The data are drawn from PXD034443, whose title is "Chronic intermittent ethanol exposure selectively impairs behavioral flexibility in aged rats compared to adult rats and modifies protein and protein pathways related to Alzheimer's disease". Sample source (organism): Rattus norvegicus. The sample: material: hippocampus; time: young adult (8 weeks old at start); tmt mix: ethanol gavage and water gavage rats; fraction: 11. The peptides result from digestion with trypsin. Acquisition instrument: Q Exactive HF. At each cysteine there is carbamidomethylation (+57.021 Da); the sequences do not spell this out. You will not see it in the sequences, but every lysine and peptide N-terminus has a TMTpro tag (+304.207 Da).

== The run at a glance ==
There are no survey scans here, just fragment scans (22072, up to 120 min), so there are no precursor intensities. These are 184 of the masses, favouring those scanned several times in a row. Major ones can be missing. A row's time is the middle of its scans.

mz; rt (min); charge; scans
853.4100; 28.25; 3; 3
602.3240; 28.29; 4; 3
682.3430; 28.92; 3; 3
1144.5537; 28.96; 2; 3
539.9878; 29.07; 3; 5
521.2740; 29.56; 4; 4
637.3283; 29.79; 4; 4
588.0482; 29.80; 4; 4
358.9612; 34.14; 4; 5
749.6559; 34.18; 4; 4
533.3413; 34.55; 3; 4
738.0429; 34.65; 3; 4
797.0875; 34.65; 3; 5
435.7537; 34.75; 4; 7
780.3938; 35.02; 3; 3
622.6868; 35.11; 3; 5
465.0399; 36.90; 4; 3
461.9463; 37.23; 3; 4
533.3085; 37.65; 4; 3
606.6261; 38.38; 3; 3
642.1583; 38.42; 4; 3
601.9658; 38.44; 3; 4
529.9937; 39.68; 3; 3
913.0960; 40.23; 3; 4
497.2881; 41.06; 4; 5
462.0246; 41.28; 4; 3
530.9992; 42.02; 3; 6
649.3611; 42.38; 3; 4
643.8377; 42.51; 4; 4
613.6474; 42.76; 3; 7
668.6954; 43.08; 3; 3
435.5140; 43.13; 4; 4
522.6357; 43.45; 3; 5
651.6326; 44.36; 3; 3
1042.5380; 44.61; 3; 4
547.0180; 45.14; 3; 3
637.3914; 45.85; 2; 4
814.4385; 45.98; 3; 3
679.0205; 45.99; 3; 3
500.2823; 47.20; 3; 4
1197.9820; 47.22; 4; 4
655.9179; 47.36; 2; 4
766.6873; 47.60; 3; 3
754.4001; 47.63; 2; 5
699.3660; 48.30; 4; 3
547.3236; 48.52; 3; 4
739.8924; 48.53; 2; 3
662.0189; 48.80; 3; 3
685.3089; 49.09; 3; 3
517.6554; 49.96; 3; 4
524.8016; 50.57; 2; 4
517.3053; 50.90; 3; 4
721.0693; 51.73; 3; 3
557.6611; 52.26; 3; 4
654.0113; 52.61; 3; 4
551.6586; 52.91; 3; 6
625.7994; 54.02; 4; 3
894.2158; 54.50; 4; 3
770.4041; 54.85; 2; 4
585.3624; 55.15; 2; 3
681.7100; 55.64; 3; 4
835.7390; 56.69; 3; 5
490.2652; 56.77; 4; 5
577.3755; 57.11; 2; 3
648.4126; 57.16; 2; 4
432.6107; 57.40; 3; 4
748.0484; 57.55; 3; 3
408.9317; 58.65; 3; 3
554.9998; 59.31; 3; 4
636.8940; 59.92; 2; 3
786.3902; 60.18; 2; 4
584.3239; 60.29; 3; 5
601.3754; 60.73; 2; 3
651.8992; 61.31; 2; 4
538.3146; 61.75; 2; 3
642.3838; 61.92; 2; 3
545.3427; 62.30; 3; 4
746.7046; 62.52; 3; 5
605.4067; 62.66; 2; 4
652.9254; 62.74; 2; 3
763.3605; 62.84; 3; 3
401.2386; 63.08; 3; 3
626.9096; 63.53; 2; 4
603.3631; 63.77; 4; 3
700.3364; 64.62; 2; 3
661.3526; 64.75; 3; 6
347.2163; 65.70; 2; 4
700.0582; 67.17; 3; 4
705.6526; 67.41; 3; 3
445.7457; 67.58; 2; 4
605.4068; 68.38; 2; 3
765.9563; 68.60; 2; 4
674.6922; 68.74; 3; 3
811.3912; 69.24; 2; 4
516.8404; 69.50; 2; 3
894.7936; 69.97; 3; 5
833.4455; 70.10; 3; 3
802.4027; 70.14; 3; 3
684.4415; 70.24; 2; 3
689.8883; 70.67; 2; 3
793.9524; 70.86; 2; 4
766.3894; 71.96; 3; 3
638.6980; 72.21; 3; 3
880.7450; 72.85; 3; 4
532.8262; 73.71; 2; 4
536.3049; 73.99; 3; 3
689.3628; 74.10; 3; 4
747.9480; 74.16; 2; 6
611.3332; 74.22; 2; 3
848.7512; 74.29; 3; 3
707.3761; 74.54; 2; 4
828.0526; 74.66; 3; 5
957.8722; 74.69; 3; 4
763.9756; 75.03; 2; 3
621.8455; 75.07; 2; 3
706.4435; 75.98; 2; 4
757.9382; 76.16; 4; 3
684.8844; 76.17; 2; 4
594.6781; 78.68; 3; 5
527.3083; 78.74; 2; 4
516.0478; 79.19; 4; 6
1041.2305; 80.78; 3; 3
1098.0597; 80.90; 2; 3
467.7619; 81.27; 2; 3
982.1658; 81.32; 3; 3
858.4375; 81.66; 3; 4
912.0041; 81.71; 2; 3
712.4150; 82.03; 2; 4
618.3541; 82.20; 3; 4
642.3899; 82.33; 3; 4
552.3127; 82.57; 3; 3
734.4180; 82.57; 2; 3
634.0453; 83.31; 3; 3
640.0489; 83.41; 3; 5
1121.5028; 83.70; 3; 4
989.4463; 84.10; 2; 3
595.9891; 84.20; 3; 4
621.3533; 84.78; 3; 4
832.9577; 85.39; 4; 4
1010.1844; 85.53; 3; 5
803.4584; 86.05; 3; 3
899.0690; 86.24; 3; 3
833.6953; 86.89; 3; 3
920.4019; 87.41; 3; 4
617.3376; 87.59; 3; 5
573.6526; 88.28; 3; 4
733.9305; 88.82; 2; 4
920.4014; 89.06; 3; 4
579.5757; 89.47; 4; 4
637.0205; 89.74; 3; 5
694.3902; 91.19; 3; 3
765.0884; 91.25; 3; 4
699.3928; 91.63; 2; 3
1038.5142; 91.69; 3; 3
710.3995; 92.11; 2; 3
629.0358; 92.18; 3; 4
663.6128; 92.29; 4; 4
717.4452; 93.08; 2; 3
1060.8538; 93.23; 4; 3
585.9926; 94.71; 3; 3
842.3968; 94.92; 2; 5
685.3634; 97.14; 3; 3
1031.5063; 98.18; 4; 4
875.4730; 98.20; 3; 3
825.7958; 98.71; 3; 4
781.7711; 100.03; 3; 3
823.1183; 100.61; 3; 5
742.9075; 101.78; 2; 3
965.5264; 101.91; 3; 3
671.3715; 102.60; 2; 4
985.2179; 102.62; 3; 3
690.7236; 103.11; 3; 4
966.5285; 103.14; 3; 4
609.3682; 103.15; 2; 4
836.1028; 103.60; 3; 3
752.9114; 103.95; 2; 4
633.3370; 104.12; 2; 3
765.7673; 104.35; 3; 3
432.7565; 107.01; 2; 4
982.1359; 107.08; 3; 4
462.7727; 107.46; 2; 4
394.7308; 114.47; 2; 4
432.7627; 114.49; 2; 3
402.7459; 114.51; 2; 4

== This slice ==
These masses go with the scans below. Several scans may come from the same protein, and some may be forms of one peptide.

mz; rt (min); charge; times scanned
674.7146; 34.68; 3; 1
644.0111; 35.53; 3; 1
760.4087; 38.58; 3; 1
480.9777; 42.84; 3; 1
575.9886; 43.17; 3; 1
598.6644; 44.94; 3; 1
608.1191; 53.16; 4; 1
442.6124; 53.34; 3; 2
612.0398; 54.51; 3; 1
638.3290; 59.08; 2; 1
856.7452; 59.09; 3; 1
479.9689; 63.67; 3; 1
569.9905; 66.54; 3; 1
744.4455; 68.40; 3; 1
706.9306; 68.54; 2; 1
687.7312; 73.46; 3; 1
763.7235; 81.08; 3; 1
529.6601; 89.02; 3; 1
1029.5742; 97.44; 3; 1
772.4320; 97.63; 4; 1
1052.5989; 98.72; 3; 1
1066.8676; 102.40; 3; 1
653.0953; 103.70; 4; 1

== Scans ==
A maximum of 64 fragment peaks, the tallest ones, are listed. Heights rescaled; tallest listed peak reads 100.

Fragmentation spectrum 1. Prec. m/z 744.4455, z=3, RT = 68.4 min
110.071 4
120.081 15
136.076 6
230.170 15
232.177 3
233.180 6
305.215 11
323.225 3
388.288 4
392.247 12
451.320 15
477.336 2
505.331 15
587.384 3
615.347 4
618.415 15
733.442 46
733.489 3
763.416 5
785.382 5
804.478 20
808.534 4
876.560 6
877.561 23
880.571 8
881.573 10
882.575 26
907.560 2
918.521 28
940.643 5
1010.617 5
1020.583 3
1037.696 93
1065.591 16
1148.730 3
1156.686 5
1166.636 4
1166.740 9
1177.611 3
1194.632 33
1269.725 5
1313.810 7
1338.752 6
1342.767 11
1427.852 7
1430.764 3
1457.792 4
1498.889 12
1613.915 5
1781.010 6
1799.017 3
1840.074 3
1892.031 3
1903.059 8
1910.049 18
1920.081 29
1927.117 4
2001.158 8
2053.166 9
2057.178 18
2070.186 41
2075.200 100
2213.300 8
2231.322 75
Peak labels:
y1 451.320
y3 940.643
y4 1037.696
y5 1166.740
y6 1313.810
y7 1427.852
y8 1498.889
y9 1613.915
y11 1840.074
b1 392.247
b2 505.331
b3 618.415
b4 733.442
b5 804.478
b6 918.521
b7 1065.591
b8 1194.632
b11 1781.010
y5-H2O 1148.730
b8-NH3 1177.611
a2 477.336
a8 1166.636
parent 2231.322
int(PGK) 587.384
imm F 120.081
tag ion 305.215
What it could be:
#1 SLLDANFEPGKK, probability 99%
From: Ubiquitin carboxyl-terminal hydrolase 47 (Usp47, A0A8I6A571)

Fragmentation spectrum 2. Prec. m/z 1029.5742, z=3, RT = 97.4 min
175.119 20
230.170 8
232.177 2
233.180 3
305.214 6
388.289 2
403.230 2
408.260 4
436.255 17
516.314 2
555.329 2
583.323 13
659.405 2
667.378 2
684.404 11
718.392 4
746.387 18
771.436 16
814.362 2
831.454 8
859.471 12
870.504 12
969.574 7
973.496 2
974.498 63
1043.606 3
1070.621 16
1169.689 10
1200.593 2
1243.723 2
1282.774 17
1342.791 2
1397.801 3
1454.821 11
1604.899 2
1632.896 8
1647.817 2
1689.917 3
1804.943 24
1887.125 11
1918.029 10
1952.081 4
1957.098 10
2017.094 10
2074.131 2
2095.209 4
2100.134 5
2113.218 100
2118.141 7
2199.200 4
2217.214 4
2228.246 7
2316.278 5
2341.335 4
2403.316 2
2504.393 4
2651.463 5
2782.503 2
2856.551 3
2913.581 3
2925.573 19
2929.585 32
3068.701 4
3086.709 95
Peak labels:
y1 175.119
y3 403.230
y4 516.314
y6 684.404
y7 771.436
y8 870.504
y9 969.574
y10 1070.621
y11 1169.689
y12 1282.774
y13 1397.801
y14 1454.821
y15 1887.125
y17 2113.218
y18 2228.246
y19 2341.335
y20 2504.393
y21 2651.463
b1 436.255
b2 583.323
b3 746.387
b4 859.471
b5 974.498
b7 1200.593
b8 1632.896
b9 1689.917
b10 1804.943
b11 1918.029
b12 2017.094
b13 2118.141
b14 2217.214
b15 2316.278
b16 2403.316
y6-NH3 667.378
y17-H2O 2095.209
b13-H2O 2100.134
b14-H2O 2199.200
a1 408.260
a2 555.329
a3 718.392
a8 1604.899
parent 3086.709
int(PEK) 659.405
int(PEKGD) 831.454
tag ion 305.214
What it could be:
#1 MFYIDPEKGDIVTVVSPALLDR, probability 99%
From: Cadherin-13 (Cdh13, F1M7X3)

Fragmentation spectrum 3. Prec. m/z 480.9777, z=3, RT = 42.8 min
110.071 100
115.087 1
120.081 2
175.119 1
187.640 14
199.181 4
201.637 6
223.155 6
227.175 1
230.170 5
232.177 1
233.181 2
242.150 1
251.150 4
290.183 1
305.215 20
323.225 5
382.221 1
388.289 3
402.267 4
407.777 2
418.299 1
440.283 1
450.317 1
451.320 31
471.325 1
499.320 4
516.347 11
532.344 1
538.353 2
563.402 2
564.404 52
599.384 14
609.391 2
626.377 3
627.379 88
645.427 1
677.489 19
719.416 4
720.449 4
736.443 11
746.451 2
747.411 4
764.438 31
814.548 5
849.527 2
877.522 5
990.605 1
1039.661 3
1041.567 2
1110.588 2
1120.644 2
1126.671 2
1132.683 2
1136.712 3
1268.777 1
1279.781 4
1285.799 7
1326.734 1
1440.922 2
Peak labels:
y1 451.320
y2 564.404
y3 677.489
y4 814.548
y4²⁺ 407.777
y6 1039.661
b1 402.267
b2 499.320
b3 627.379
b4 764.438
b5 877.522
b6 990.605
b4-NH3 747.411
a2 471.325
a3 599.384
a4 736.443
a5 849.527
parent 1440.922
int(II-CO) 199.181
int(HI-CO) 223.155
int(II) 227.175
int(HI) 251.150
imm H 110.071
tag ion 305.215
What it could be:
#1 PPQHIIK, probability 99%
From: Neuron navigator 1 (Nav1, D4A5I4)

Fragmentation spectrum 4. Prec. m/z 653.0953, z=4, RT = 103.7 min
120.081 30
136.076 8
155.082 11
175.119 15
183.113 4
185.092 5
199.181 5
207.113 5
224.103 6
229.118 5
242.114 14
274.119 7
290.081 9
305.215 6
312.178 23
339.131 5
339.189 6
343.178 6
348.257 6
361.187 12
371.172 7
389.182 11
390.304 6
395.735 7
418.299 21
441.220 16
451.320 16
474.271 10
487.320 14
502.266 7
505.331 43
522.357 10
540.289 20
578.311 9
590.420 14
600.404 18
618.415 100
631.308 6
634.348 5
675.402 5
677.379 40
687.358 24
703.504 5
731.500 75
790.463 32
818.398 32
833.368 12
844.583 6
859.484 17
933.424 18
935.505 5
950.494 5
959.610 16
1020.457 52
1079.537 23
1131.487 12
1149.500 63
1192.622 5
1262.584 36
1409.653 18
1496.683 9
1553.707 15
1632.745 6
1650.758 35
Peak labels:
y1 175.119
y2 312.178
y3 441.220
y4 540.289
y5 687.358
y6 818.398
y7 933.424
y8 1020.457
y9 1149.500
y10 1262.584
y11 1409.653
y12 1496.683
y13 1553.707
y14 1650.758
b1 418.299
b2 505.331
b3 618.415
b4 731.500
b5 844.583
b6 959.610
y9-H2O 1131.487
y14-H2O 1632.745
b2-H2O 487.320
b3-H2O 600.404
a1 390.304
a3 590.420
a4 703.504
int(PG) 155.082
int(PGS-H2O) 224.103
int(LD) 229.118
int(PGS) 242.114
int(PGSF) 389.182
int(PGSFL) 502.266
int(PGSFLE) 631.308
imm F 120.081
tag ion 305.215
What it could be:
#1 ISLLLDPGSFLESDMFVEHR, probability 99%
From: Propionyl-CoA carboxylase beta chain, mitochondrial (Pccb, P07633)

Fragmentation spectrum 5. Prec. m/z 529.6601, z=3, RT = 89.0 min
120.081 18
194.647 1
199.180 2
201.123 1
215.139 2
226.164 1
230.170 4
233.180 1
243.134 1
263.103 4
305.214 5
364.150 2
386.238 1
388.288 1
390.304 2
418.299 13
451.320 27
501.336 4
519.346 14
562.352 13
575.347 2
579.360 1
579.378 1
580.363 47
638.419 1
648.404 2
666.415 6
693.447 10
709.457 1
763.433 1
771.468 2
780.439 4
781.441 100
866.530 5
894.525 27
Peak labels:
y1 451.320
y1²⁺ 226.164
y2 580.363
y3 693.447
b1 418.299
b2 519.346
b3 666.415
b4 781.441
b5 894.525
y2-H2O 562.352
b2-H2O 501.336
b3-H2O 648.404
b4-H2O 763.433
a1 390.304
a3 638.419
a5 866.530
int(IE-CO) 215.139
int(IE) 243.134
int(FD) 263.103
int(TFD) 364.150
imm F 120.081
tag ion 305.214
What it could be:
#1 LTFDLIEK, probability 99%
From: Protein TANC2 (Tanc2, F1LTE0)

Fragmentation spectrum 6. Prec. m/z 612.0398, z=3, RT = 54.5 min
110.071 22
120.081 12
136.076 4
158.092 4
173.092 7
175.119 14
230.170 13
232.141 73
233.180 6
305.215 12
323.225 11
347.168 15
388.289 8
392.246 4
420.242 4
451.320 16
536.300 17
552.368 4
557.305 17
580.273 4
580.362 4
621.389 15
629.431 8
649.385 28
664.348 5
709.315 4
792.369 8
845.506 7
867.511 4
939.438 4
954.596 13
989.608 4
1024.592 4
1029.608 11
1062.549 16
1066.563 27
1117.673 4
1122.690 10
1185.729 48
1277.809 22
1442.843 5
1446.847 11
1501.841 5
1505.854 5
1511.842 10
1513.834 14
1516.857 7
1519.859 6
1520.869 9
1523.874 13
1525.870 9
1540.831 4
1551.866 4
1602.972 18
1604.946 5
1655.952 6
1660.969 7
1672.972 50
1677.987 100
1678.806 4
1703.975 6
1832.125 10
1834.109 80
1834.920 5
Peak labels:
y1 175.119
y2 232.141
y3 347.168
y5 557.305
y6 989.608
y8 1185.729
b1 392.246
b3 536.300
b4 649.385
b6 845.506
b7 1277.809
b10 1602.972
y1-NH3 158.092
a4 621.389
parent 1834.109
int(PVK) 629.431
int(PVKPLN(deam)) 954.596
tag ion 305.215
What it could be:
#1 SSGIPVKPLN(deam)GR, probability 99%
From: Neuron navigator 1 (Nav1, D4A5I4)

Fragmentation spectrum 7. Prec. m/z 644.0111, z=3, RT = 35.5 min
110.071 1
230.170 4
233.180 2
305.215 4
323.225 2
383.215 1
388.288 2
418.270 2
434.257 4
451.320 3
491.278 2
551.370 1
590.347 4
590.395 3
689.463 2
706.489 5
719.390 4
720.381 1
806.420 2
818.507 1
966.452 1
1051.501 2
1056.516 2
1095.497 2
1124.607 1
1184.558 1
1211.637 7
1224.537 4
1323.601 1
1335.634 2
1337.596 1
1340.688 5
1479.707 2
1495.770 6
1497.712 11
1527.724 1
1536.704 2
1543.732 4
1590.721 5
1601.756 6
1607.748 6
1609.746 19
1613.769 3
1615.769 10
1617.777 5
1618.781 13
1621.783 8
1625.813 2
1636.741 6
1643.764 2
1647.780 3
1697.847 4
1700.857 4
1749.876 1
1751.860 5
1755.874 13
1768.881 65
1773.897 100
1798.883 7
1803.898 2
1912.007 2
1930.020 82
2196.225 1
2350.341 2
Peak labels:
y1 451.320
y3 706.489
y4²⁺ 418.270
y6 1124.607
y7 1211.637
y8 1340.688
y9²⁺ 720.381
b1 434.257
b2 491.278
b3 590.347
b4 719.390
b5 806.420
b6 966.452
b7 1095.497
b8 1224.537
b9 1323.601
b10 1479.707
y2-NH3 590.395
y3-NH3 689.463
y4-NH3 818.507
parent 1930.020
tag ion 305.215
What it could be:
#1 EGVESCEEVRK, probability 90%
From: Glypican 5 (Gpc5, A0ABK0LRH5)

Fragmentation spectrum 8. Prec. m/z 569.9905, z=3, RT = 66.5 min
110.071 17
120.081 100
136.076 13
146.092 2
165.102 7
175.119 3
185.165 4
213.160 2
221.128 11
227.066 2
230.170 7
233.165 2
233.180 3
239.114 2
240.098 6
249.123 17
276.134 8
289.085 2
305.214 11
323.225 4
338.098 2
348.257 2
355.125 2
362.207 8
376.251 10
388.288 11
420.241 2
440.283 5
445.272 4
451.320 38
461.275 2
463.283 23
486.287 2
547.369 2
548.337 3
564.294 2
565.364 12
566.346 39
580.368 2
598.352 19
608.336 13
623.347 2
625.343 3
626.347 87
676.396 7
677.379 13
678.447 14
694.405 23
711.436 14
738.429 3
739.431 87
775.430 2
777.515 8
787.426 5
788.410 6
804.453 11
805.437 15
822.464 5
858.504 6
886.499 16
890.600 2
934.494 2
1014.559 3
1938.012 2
Peak labels:
y1 451.320
y2 566.346
y3 694.405
y4 822.464
y7²⁺ 623.347
b1 376.251
b2 463.283
b3 626.347
b4 739.431
b5 886.499
b6 1014.559
y2-H2O 548.337
y3-H2O 676.396
y3-NH3 677.379
y4-H2O 804.453
y4-NH3 805.437
b2-H2O 445.272
b3-H2O 608.336
a1 348.257
a3 598.352
a4 711.436
a5 858.504
int(FQ) 276.134
imm F 120.081
imm Y 136.076
tag ion 305.214
What it could be:
#1 ASYLFQQDK, probability 99%
From: Glutamate decarboxylase 2 (Gad2, Q05683) (or a close relative)

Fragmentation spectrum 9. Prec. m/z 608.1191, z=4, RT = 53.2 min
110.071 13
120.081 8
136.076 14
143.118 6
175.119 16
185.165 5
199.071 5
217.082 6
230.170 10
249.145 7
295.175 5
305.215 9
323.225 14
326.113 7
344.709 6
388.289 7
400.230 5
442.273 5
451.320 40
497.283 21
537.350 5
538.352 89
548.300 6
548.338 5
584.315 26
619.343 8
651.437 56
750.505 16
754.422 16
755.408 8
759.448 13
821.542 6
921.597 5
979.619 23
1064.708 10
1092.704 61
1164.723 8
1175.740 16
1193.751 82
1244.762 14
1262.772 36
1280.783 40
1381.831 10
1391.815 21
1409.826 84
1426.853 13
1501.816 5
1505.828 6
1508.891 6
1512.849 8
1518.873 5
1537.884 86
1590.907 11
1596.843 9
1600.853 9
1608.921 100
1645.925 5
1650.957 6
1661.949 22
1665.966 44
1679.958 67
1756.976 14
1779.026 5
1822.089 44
Peak labels:
y1 451.320
y2 538.352
y3 651.437
y4 750.505
y5 821.542
b4 979.619
b5 1092.704
b6 1193.751
b7 1280.783
b8 1409.826
b9 1537.884
b10 1608.921
b11 1679.958
b12 1779.026
b6-H2O 1175.740
b7-H2O 1262.772
b8-H2O 1391.815
b10-H2O 1590.907
b11-H2O 1661.949
a5 1064.708
a8 1381.831
int(SE-H2O) 199.071
int(SE) 217.082
tag ion 305.215
What it could be:
#1 KQGGITSEQAAVISK, probability 99%
From: COMM domain-containing protein 1 (Commd1, A0ABK0LU39)

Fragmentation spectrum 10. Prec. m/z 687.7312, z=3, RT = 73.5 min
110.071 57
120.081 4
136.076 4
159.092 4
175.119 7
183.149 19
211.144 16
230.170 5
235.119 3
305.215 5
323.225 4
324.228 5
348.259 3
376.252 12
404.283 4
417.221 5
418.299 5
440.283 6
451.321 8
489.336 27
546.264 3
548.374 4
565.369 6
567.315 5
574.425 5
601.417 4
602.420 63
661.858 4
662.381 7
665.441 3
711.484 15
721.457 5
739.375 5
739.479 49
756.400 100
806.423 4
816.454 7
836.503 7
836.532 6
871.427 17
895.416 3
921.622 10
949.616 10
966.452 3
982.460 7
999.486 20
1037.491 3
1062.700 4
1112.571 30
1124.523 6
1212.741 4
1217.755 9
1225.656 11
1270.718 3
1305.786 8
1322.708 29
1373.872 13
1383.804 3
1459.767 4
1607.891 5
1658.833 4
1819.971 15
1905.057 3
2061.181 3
Peak labels:
y1 175.119
y3 417.221
y4 546.264
y6 756.400
y7 871.427
y8 999.486
y9 1112.571
y10 1225.656
y11 1322.708
y11²⁺ 661.858
y12 1459.767
b1 376.252
b2 489.336
b3 602.420
b4 739.479
b5 836.532
b6 949.616
b7 1062.700
b9 1305.786
y6-NH3 739.375
y8-NH3 982.460
a1 348.259
a3 574.425
a4 711.484
a6 921.622
parent 2061.181
int(PL-CO) 183.149
int(PL) 211.144
int(HP) 235.119
int(PLL) 324.228
int(PLLQD) 567.315
imm H 110.071
tag ion 305.215
What it could be:
#1 ALLHPLLQDPIEQNR, probability 99%
From: Nephrocystin 4 (Nphp4, G3V9Y6)

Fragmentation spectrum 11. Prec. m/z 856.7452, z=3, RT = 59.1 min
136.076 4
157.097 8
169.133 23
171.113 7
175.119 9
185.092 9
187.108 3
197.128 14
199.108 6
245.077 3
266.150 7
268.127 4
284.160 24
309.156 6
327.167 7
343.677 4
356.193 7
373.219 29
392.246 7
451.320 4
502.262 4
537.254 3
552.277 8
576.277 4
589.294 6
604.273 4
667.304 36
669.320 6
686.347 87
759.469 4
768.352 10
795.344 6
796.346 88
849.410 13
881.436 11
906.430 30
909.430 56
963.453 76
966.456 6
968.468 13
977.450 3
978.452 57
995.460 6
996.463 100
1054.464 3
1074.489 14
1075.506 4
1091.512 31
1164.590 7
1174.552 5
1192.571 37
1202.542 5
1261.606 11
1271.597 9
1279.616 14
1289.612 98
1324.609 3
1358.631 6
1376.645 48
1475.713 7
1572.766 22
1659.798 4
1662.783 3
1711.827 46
Peak labels:
y1 175.119
y3 373.219
y4 502.262
y5 589.294
y6 686.347
y6²⁺ 343.677
y7 849.410
y8 906.430
y9 963.453
y10 1091.512
y12 1289.612
y14 1475.713
y15 1572.766
y16 1659.798
b1 392.246
b2 552.277
b3 667.304
b4 796.346
b5 909.430
b6 996.463
b9 1279.616
b13 1662.783
y3-NH3 356.193
y6-NH3 669.320
y10-NH3 1074.489
y10-H2O²⁺ 537.254
y12-H2O 1271.597
b6-H2O 978.452
b7-H2O 1075.506
b9-H2O 1261.606
a4 768.352
a5 881.436
a6 968.468
int(SP-CO) 157.097
int(PV-CO) 169.133
int(PT-CO) 171.113
int(SP) 185.092
int(VS) 187.108
int(PV) 197.128
int(PT) 199.108
int(DE) 245.077
int(SPV-H2O) 266.150
int(SPV) 284.160
int(PTQ-H2O) 309.156
int(PTQ) 327.167
int(PTQGGY) 604.273
imm Y 136.076
What it could be:
#1 SCDELSPVSPTQGGYPSEPTR, probability 99%
From: Protein TANC2 (Tanc2, F1LTE0)

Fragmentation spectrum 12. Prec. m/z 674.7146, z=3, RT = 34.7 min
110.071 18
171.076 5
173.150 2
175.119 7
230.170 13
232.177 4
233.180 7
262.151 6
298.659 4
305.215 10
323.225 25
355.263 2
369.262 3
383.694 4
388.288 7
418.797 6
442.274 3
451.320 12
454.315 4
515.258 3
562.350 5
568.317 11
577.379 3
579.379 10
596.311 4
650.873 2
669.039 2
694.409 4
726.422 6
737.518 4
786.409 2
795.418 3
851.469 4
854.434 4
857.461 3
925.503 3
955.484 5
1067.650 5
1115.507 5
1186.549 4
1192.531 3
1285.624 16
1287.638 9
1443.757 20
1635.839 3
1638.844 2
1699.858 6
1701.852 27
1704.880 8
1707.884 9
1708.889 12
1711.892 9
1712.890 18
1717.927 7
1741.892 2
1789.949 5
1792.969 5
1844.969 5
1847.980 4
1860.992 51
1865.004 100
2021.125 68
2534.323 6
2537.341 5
Peak labels:
y1 451.320
y2 579.379
y3 694.409
y4 854.434
y5 955.484
y6 1115.507
y7 1186.549
y8 1285.624
b1 737.518
b1²⁺ 369.262
b2²⁺ 418.797
b3²⁺ 454.315
b4 1067.650
b7 1443.757
b8²⁺ 786.409
y2-NH3 562.350
parent-NH3³⁺ 669.039
tag ion 305.215
What it could be:
#1 KVACTCDQK, probability 99%
From: Glutamate decarboxylase 2 (Gad2, Q05683)

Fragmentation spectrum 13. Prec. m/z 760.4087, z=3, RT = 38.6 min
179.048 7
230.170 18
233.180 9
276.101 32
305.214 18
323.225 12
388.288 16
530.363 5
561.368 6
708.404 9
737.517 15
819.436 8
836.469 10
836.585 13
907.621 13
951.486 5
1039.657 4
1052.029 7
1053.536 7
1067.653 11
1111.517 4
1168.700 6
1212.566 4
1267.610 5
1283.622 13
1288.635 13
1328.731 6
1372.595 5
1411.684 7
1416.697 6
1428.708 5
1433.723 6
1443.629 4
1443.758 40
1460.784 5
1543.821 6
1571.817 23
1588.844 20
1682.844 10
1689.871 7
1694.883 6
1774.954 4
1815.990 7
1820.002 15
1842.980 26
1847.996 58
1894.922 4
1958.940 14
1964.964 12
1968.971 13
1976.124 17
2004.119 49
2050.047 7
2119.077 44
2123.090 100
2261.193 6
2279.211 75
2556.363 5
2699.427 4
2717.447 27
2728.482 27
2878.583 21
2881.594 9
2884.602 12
Against scan 12, this peptide measures about 257.08 Da heavier. Recurring here: scan 12's b1, b4 and b7. Moved by the same mass: scan 12's y1 to 708.404 (y3 here), y2 to 836.469 (y4 here), y3 to 951.486 (y5 here), y4 to 1111.517 (y6 here), y5 to 1212.566 (y7 here).
Peak labels:
y1 179.048
y2 276.101
y3 708.404
y4 836.469
y5 951.486
y6 1111.517
y7 1212.566
y8 1372.595
y9 1443.629
b1 737.517
b2 836.585
b3 907.621
b4 1067.653
b5 1168.700
b6 1328.731
b7 1443.758
b8 1571.817
b9 2004.119
y4-NH3 819.436
a4 1039.657
a8 1543.821
a9 1976.124
parent 2279.211
tag ion 305.214
What it could be:
#1 KVACTCDQKPC, probability 99%
From: Glutamate decarboxylase 2 (Gad2, Q05683)

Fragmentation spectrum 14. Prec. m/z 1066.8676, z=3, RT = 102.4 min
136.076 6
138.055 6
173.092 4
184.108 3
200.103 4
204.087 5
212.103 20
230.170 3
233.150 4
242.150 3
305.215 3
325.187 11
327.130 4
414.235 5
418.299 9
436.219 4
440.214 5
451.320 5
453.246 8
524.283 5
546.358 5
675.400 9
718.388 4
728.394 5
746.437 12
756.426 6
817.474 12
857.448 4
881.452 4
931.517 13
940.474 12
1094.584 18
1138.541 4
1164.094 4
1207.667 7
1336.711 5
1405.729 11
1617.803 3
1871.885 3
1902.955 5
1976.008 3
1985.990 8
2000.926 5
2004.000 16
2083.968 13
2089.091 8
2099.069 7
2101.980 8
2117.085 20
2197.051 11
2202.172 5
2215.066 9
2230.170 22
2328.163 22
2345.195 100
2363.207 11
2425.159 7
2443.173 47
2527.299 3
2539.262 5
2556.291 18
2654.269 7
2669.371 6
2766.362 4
Peak labels:
y2 233.150
y7 756.426
b1 418.299
b2 546.358
b3 675.400
b4 746.437
b5 817.474
b6 931.517
b7 1094.584
b8 1207.667
b9 1336.711
b13 1871.885
b14 2000.926
b15 2101.980
b16 2215.066
b17 2328.163
b18 2443.173
b20 2654.269
y4-H2O 414.235
b10-H3PO4 1405.729
b12-H3PO4 1617.803
b14-H3PO4 1902.955
b15-H3PO4 2004.000
b15-H2O 2083.968
b16-H3PO4 2117.085
b16-H2O 2197.051
b17-H3PO4 2230.170
b18-H3PO4 2345.195
b18-H2O 2425.159
b20-H3PO4 2556.291
b21-H3PO4 2669.371
int(AT) 173.092
int(PN-CO) 184.108
int(QA) 200.103
int(PN) 212.103
int(LQ) 242.150
int(PNL) 325.187
int(DPN) 327.130
int(LDPN) 440.214
int(PNLQ) 453.246
int(PNLQA) 524.283
imm Y 136.076
tag ion 305.215
What it could be:
#1 LQEAANYIES(ph)PDRETILDPNLQATL, probability 98%
From: Neuron navigator 1 (Nav1, D4A5I4)

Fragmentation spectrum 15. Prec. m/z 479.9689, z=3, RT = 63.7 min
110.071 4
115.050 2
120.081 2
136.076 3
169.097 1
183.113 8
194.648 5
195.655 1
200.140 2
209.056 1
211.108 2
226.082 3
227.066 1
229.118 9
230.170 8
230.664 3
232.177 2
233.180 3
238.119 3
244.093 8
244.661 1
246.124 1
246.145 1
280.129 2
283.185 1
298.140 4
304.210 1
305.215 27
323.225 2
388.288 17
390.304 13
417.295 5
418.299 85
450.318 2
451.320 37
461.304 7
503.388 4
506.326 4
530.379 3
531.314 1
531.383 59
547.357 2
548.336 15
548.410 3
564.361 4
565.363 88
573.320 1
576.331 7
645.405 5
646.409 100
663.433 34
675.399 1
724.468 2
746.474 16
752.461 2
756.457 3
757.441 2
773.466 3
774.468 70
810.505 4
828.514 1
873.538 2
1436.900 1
Peak labels:
y1 451.320
y2 565.363
y2²⁺ 283.185
b1 418.299
b2 531.383
b3 646.409
b4 774.468
b5 873.538
y2-NH3 548.336
b4-H2O 756.457
b4-NH3 757.441
a1 390.304
a2 503.388
a4 746.474
int(LD) 229.118
int(DQ) 244.093
tag ion 305.215
What it could be:
#1 LLDQVNK, probability 99%
From: Glypican 5 (Gpc5, A0ABK0LRH5)

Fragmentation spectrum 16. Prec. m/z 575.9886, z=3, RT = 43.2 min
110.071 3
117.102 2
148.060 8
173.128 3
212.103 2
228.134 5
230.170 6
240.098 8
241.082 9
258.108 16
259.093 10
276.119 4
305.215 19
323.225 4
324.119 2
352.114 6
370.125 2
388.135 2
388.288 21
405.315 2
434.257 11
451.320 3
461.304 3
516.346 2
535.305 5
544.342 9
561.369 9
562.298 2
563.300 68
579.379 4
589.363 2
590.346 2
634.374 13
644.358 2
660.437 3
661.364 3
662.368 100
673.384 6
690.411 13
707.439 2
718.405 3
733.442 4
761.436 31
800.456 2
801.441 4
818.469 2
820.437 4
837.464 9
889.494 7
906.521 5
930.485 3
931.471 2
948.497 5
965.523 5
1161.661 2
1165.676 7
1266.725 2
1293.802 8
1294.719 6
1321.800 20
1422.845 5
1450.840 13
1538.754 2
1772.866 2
Peak labels:
y1 148.060
y2 276.119
y4 837.464
y5 965.523
b1 434.257
b2 563.300
b3 662.368
b4 761.436
b5 889.494
b6 1321.800
b7 1450.840
y2-H2O 258.108
y2-NH3 259.093
y3-NH3 388.135
y4-NH3 820.437
y5-NH3 948.497
b3-H2O 644.358
a2 535.305
a3 634.374
a4 733.442
a6 1293.802
a7 1422.845
int(VQ) 228.134
int(QK) 561.369
int(VQK) 660.437
int(QKE) 690.411
int(QKEQ) 818.469
tag ion 305.215
What it could be:
#1 EEVVQKEQE, probability 99%
From: Eukaryotic translation initiation factor 4H (Eif4h, Q5XI72)

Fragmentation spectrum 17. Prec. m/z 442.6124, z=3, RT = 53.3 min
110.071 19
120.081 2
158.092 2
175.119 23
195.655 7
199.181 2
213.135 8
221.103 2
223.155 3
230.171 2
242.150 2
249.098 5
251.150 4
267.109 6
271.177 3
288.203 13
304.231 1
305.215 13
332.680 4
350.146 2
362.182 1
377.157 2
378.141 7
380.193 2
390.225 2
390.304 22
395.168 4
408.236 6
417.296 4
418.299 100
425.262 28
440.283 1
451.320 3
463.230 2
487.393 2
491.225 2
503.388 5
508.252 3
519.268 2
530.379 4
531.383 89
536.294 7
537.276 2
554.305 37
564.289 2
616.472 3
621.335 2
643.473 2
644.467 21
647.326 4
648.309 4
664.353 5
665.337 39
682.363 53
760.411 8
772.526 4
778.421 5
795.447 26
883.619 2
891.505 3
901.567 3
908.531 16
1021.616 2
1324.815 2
Peak labels:
y1 175.119
y2 288.203
y3 425.262
y3²⁺ 213.135
y4 554.305
y5 682.363
y6 795.447
y7 908.531
b1 418.299
b2 531.383
b3 644.467
b4 772.526
b5 901.567
y1-NH3 158.092
y2-NH3 271.177
y3-NH3 408.236
y4-H2O 536.294
y4-NH3 537.276
y5-H2O 664.353
y5-NH3 665.337
y5-H2O²⁺ 332.680
y6-NH3 778.421
y7-NH3 891.505
a1 390.304
a2 503.388
a3 616.472
int(HI-CO) 223.155
int(LQ) 242.150
int(EH-H2O) 249.098
int(HI) 251.150
int(EH) 267.109
int(EHI-H2O) 362.182
int(QEH-H2O) 377.157
int(EHI) 380.193
int(QEH) 395.168
int(LQEH) 508.252
imm H 110.071
tag ion 305.215
What it could be:
#1 ILLQEHIR, probability 99%
From: Atlastin GTPase 2 (Atl2, A0ABK0L7Q4)

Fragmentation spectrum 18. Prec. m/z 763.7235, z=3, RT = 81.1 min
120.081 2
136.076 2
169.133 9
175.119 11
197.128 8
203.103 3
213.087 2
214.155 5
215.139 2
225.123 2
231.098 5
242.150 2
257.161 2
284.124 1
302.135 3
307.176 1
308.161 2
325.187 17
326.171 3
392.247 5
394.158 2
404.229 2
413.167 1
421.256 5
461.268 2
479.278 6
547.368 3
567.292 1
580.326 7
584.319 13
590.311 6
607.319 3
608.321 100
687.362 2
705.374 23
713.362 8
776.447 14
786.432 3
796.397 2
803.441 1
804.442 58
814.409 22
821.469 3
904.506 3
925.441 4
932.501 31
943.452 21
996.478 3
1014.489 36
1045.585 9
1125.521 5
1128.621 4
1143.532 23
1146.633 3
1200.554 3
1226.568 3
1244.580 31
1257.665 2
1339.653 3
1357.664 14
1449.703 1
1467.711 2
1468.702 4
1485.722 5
Peak labels:
y1 175.119
y3 421.256
y4 584.319
y5 713.362
y6 814.409
y7 943.452
y8 1014.489
y9 1143.532
y10 1244.580
y11 1357.664
y12 1485.722
b1 392.247
b2 479.278
b3 608.321
b4 705.374
b5 804.442
b6 932.501
b7 1045.585
b8 1146.633
y2-NH3 257.161
y3-NH3 404.229
y4-NH3 567.292
y6-H2O 796.397
y7-H2O 925.441
y8-H2O 996.478
y9-H2O 1125.521
y10-H2O 1226.568
y11-H2O 1339.653
y12-H2O 1467.711
y12-NH3 1468.702
b2-H2O 461.268
b3-H2O 590.311
b4-H2O 687.362
b5-H2O 786.432
b8-H2O 1128.621
b9-H2O 1257.665
a3 580.326
a5 776.447
a6 904.506
int(PV-CO) 169.133
int(PV) 197.128
int(TE-CO) 203.103
int(TE-H2O) 213.087
int(QL-CO) 214.155
int(LT) 215.139
int(TE) 231.098
int(QL) 242.150
int(TEA-H2O) 284.124
int(TEA) 302.135
int(EPV-H2O) 308.161
int(PVQ) 325.187
int(EPV) 326.171
int(TEY) 394.158
imm F 120.081
imm Y 136.076
What it could be:
#1 SSEPVQLTEAETEYFVR, probability 99%
From: Coatomer subunit gamma (Copg2, A0ABK0L4I3)

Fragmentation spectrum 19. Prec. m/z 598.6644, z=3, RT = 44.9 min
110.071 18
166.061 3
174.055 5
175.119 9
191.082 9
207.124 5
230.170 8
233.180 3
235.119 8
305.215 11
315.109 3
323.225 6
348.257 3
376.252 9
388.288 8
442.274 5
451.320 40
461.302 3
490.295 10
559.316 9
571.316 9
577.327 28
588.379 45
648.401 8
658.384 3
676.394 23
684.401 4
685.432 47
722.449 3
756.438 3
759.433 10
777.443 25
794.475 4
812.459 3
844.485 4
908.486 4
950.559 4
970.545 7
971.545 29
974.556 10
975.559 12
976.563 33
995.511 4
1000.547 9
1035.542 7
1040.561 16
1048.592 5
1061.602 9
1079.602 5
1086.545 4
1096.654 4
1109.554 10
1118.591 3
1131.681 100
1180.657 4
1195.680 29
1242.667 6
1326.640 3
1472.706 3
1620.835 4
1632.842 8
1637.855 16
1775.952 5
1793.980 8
Peak labels:
y1 451.320
y2 588.379
y3 685.432
y6 1118.591
b1 376.252
b2 490.295
b3 577.327
b4 676.394
b5 777.443
b6 995.511
b7 1109.554
b3-H2O 559.316
b4-H2O 658.384
b5-H2O 759.433
b9-NH3 1326.640
a1 348.257
a4 648.401
parent 1793.980
imm H 110.071
tag ion 305.215
What it could be:
#1 ANSVTW(diox)NPHK, probability 90%
From: Glutamate decarboxylase 2 (Gad2, Q05683) (or a close relative)

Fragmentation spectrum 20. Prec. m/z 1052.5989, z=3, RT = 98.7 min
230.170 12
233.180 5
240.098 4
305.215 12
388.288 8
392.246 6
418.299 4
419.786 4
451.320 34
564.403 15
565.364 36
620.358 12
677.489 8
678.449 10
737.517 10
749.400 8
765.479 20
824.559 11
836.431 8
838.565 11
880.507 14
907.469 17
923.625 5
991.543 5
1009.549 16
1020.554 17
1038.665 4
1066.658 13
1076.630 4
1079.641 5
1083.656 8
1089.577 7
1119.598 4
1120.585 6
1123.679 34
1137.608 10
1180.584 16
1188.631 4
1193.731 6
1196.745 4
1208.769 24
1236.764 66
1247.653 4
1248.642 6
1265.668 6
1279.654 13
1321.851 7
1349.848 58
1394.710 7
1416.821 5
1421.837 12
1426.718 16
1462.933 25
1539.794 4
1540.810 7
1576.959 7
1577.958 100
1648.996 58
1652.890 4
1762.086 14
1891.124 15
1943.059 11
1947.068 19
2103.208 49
Peak labels:
y1 451.320
y2 565.364
y3 678.449
y4 765.479
y5 880.507
y6 1009.549
y7 1137.608
y8 1265.668
y9 1394.710
b1 737.517
b2 838.565
b2²⁺ 419.786
b4 1066.658
b5 1123.679
b6 1236.764
b7 1349.848
b8 1462.933
b9 1577.958
b10 1648.996
b11 1762.086
b12 1891.124
y6-H2O 991.543
y7-H2O 1119.598
y7-NH3 1120.585
y8-H2O 1247.653
y8-NH3 1248.642
a4 1038.665
a6 1208.769
a7 1321.851
tag ion 305.215
What it could be:
#1 KTPMGIILDALEQQEDSINK, probability 99%
From: PRA1 family protein 3 (Arl6ip5, Q9ES40)

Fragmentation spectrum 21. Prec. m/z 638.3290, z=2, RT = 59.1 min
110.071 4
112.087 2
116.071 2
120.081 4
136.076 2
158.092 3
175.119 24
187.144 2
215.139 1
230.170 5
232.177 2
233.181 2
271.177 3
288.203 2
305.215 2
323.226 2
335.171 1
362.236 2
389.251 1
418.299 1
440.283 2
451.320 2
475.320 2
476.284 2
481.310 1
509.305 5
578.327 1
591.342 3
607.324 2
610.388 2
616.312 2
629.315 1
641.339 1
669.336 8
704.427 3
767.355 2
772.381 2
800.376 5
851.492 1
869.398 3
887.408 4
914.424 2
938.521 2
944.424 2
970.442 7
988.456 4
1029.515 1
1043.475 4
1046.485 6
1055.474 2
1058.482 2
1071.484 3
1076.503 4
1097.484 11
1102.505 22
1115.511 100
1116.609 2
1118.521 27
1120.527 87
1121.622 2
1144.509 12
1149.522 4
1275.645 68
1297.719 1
Peak labels:
y1 175.119
y2 288.203
y3 389.251
y4 476.284
y5 607.324
y6 767.355
y7 914.424
b1 362.236
b2 509.305
b3 669.336
b4 800.376
b5 887.408
b6 988.456
y1-NH3 158.092
y2-NH3 271.177
b5-H2O 869.398
b6-H2O 970.442
a2 481.310
a3 641.339
a4 772.381
parent 1275.645
imm R-NH3 112.087
imm F 120.081
tag ion 305.215
What it could be:
#1 GFCMSTLR, probability 99%
From: WD repeat-containing protein 48 (Wdr48, A6I3Y0)

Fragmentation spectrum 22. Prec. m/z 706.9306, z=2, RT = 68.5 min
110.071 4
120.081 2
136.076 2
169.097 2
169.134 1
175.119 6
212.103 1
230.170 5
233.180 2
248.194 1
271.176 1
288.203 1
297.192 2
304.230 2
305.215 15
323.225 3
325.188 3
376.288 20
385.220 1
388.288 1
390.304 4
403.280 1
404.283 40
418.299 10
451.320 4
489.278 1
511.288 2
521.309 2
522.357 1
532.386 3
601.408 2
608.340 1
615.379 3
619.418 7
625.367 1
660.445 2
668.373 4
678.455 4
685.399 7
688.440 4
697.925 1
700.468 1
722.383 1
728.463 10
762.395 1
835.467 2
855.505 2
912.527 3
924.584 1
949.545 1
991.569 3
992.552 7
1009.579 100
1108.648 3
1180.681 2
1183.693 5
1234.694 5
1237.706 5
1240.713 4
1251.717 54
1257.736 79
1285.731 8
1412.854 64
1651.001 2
Peak labels:
y1 175.119
y2 288.203
y4 489.278
y6 685.399
y8 855.505
y9 912.527
y10 1009.579
b1 404.283
b4 615.379
b5 728.463
b7 924.584
y2-NH3 271.176
y3-NH3 385.220
y6-NH3 668.373
y10-H2O 991.569
y10-NH3 992.552
a1 376.288
a5 700.468
parent-H2O²⁺ 697.925
parent 1412.854
int(PGG) 212.103
int(PGGL) 325.188
int(PVSNL) 511.288
int(PGGLPV) 521.309
tag ion 305.215
What it could be:
#1 VPGGLPVSNLR, probability 99%
From: Neuron navigator 1 (Nav1, D4A5I4)

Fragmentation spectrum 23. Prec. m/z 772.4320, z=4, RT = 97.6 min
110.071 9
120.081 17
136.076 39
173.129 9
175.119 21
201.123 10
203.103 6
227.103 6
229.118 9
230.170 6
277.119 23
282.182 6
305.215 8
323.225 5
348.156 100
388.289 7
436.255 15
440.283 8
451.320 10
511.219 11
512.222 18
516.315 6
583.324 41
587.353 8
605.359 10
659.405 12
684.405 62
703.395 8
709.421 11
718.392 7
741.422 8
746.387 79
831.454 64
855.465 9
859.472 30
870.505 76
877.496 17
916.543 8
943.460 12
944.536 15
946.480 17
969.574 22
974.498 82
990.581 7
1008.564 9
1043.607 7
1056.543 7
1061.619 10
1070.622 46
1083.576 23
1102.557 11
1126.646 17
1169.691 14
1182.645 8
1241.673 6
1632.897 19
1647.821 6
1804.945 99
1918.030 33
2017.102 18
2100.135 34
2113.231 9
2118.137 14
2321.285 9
Same neutral mass as scan 2, at another charge and at about the same time. Recurring here: that scan's y1, y4, y6, y8, y9, y10, y11 and y17.
Peak labels:
y1 175.119
y4 516.315
y5 587.353
y6 684.405
y8 870.505
y9 969.574
y10 1070.622
y11 1169.691
y17 2113.231
b1 436.255
b2 583.324
b3 746.387
b4 859.472
b5 974.498
b8 1632.897
b10 1804.945
b11 1918.030
b12 2017.102
b13 2118.137
b13-H2O 2100.135
b17-H2O²⁺ 1241.673
a3 718.392
int(VT-CO) 173.129
int(VT) 201.123
int(PE) 227.103
int(ID) 229.118
int(PAL) 282.182
int(KGD) 605.359
int(PEK) 659.405
int(PEKGD) 831.454
int(PEKGDI) 944.536
imm F 120.081
imm Y 136.076
tag ion 305.215
What it could be:
#1 MFYIDPEKGDIVTVVSPALLDR, probability 99%
From: Cadherin-13 (Cdh13, F1M7X3)

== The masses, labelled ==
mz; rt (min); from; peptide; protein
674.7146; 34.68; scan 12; KVACTCDQK; Gad2
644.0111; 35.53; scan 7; EGVESCEEVRK; Gpc5
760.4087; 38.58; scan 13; KVACTCDQKPC; Gad2
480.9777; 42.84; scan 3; PPQHIIK; Nav1
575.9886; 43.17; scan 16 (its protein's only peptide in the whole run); EEVVQKEQE; Eif4h (rests on one peptide)
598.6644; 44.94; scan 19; ANSVTW(diox)NPHK; Gad2 (or a close relative)
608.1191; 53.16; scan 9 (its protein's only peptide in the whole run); KQGGITSEQAAVISK; Commd1 (rests on one peptide)
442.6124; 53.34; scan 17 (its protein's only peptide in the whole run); ILLQEHIR; Atl2 (rests on one peptide)
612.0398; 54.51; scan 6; SSGIPVKPLN(deam)GR; Nav1
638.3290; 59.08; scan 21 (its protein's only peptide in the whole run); GFCMSTLR; Wdr48 (rests on one peptide)
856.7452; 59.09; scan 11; SCDELSPVSPTQGGYPSEPTR; Tanc2
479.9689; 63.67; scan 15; LLDQVNK; Gpc5
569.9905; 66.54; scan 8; ASYLFQQDK; Gad2 (or a close relative)
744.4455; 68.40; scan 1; SLLDANFEPGKK; Usp47
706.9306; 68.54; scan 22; VPGGLPVSNLR; Nav1
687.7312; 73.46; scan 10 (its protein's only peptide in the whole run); ALLHPLLQDPIEQNR; Nphp4 (rests on one peptide)
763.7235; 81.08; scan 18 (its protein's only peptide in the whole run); SSEPVQLTEAETEYFVR; Copg2 (rests on one peptide)
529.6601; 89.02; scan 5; LTFDLIEK; Tanc2
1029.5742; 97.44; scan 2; MFYIDPEKGDIVTVVSPALLDR; Cdh13
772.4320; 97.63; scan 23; MFYIDPEKGDIVTVVSPALLDR; Cdh13
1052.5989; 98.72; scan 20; KTPMGIILDALEQQEDSINK; Arl6ip5
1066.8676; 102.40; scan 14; LQEAANYIES(ph)PDRETILDPNLQATL; Nav1
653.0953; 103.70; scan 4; ISLLLDPGSFLESDMFVEHR; Pccb

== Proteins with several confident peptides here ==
- Scans 3, 6, 14 and 22: 4 peptides of Neuron navigator 1 (Nav1, D4A5I4). These scans cover residues 356-366, 914-925, 1703-1709 and 2128-2152 of its 2152 residues.
- Scans 5 and 11: 2 peptides of Protein TANC2 (Tanc2, F1LTE0). These scans cover residues 659-666 and 1821-1841 of its 1992 residues.
- Scans 7 and 15: 2 peptides of Glypican 5 (Gpc5, A0ABK0LRH5). These scans cover residues 98-108 and 410-416 of its 645 residues.
- Scans 8, 12, 13 and 19: 4 peptides of Glutamate decarboxylase 2 (Gad2, Q05683). These scans cover residues 70-80, 387-396 and 423-431 of its 585 residues. 2 of the peptides could also come from a close relative.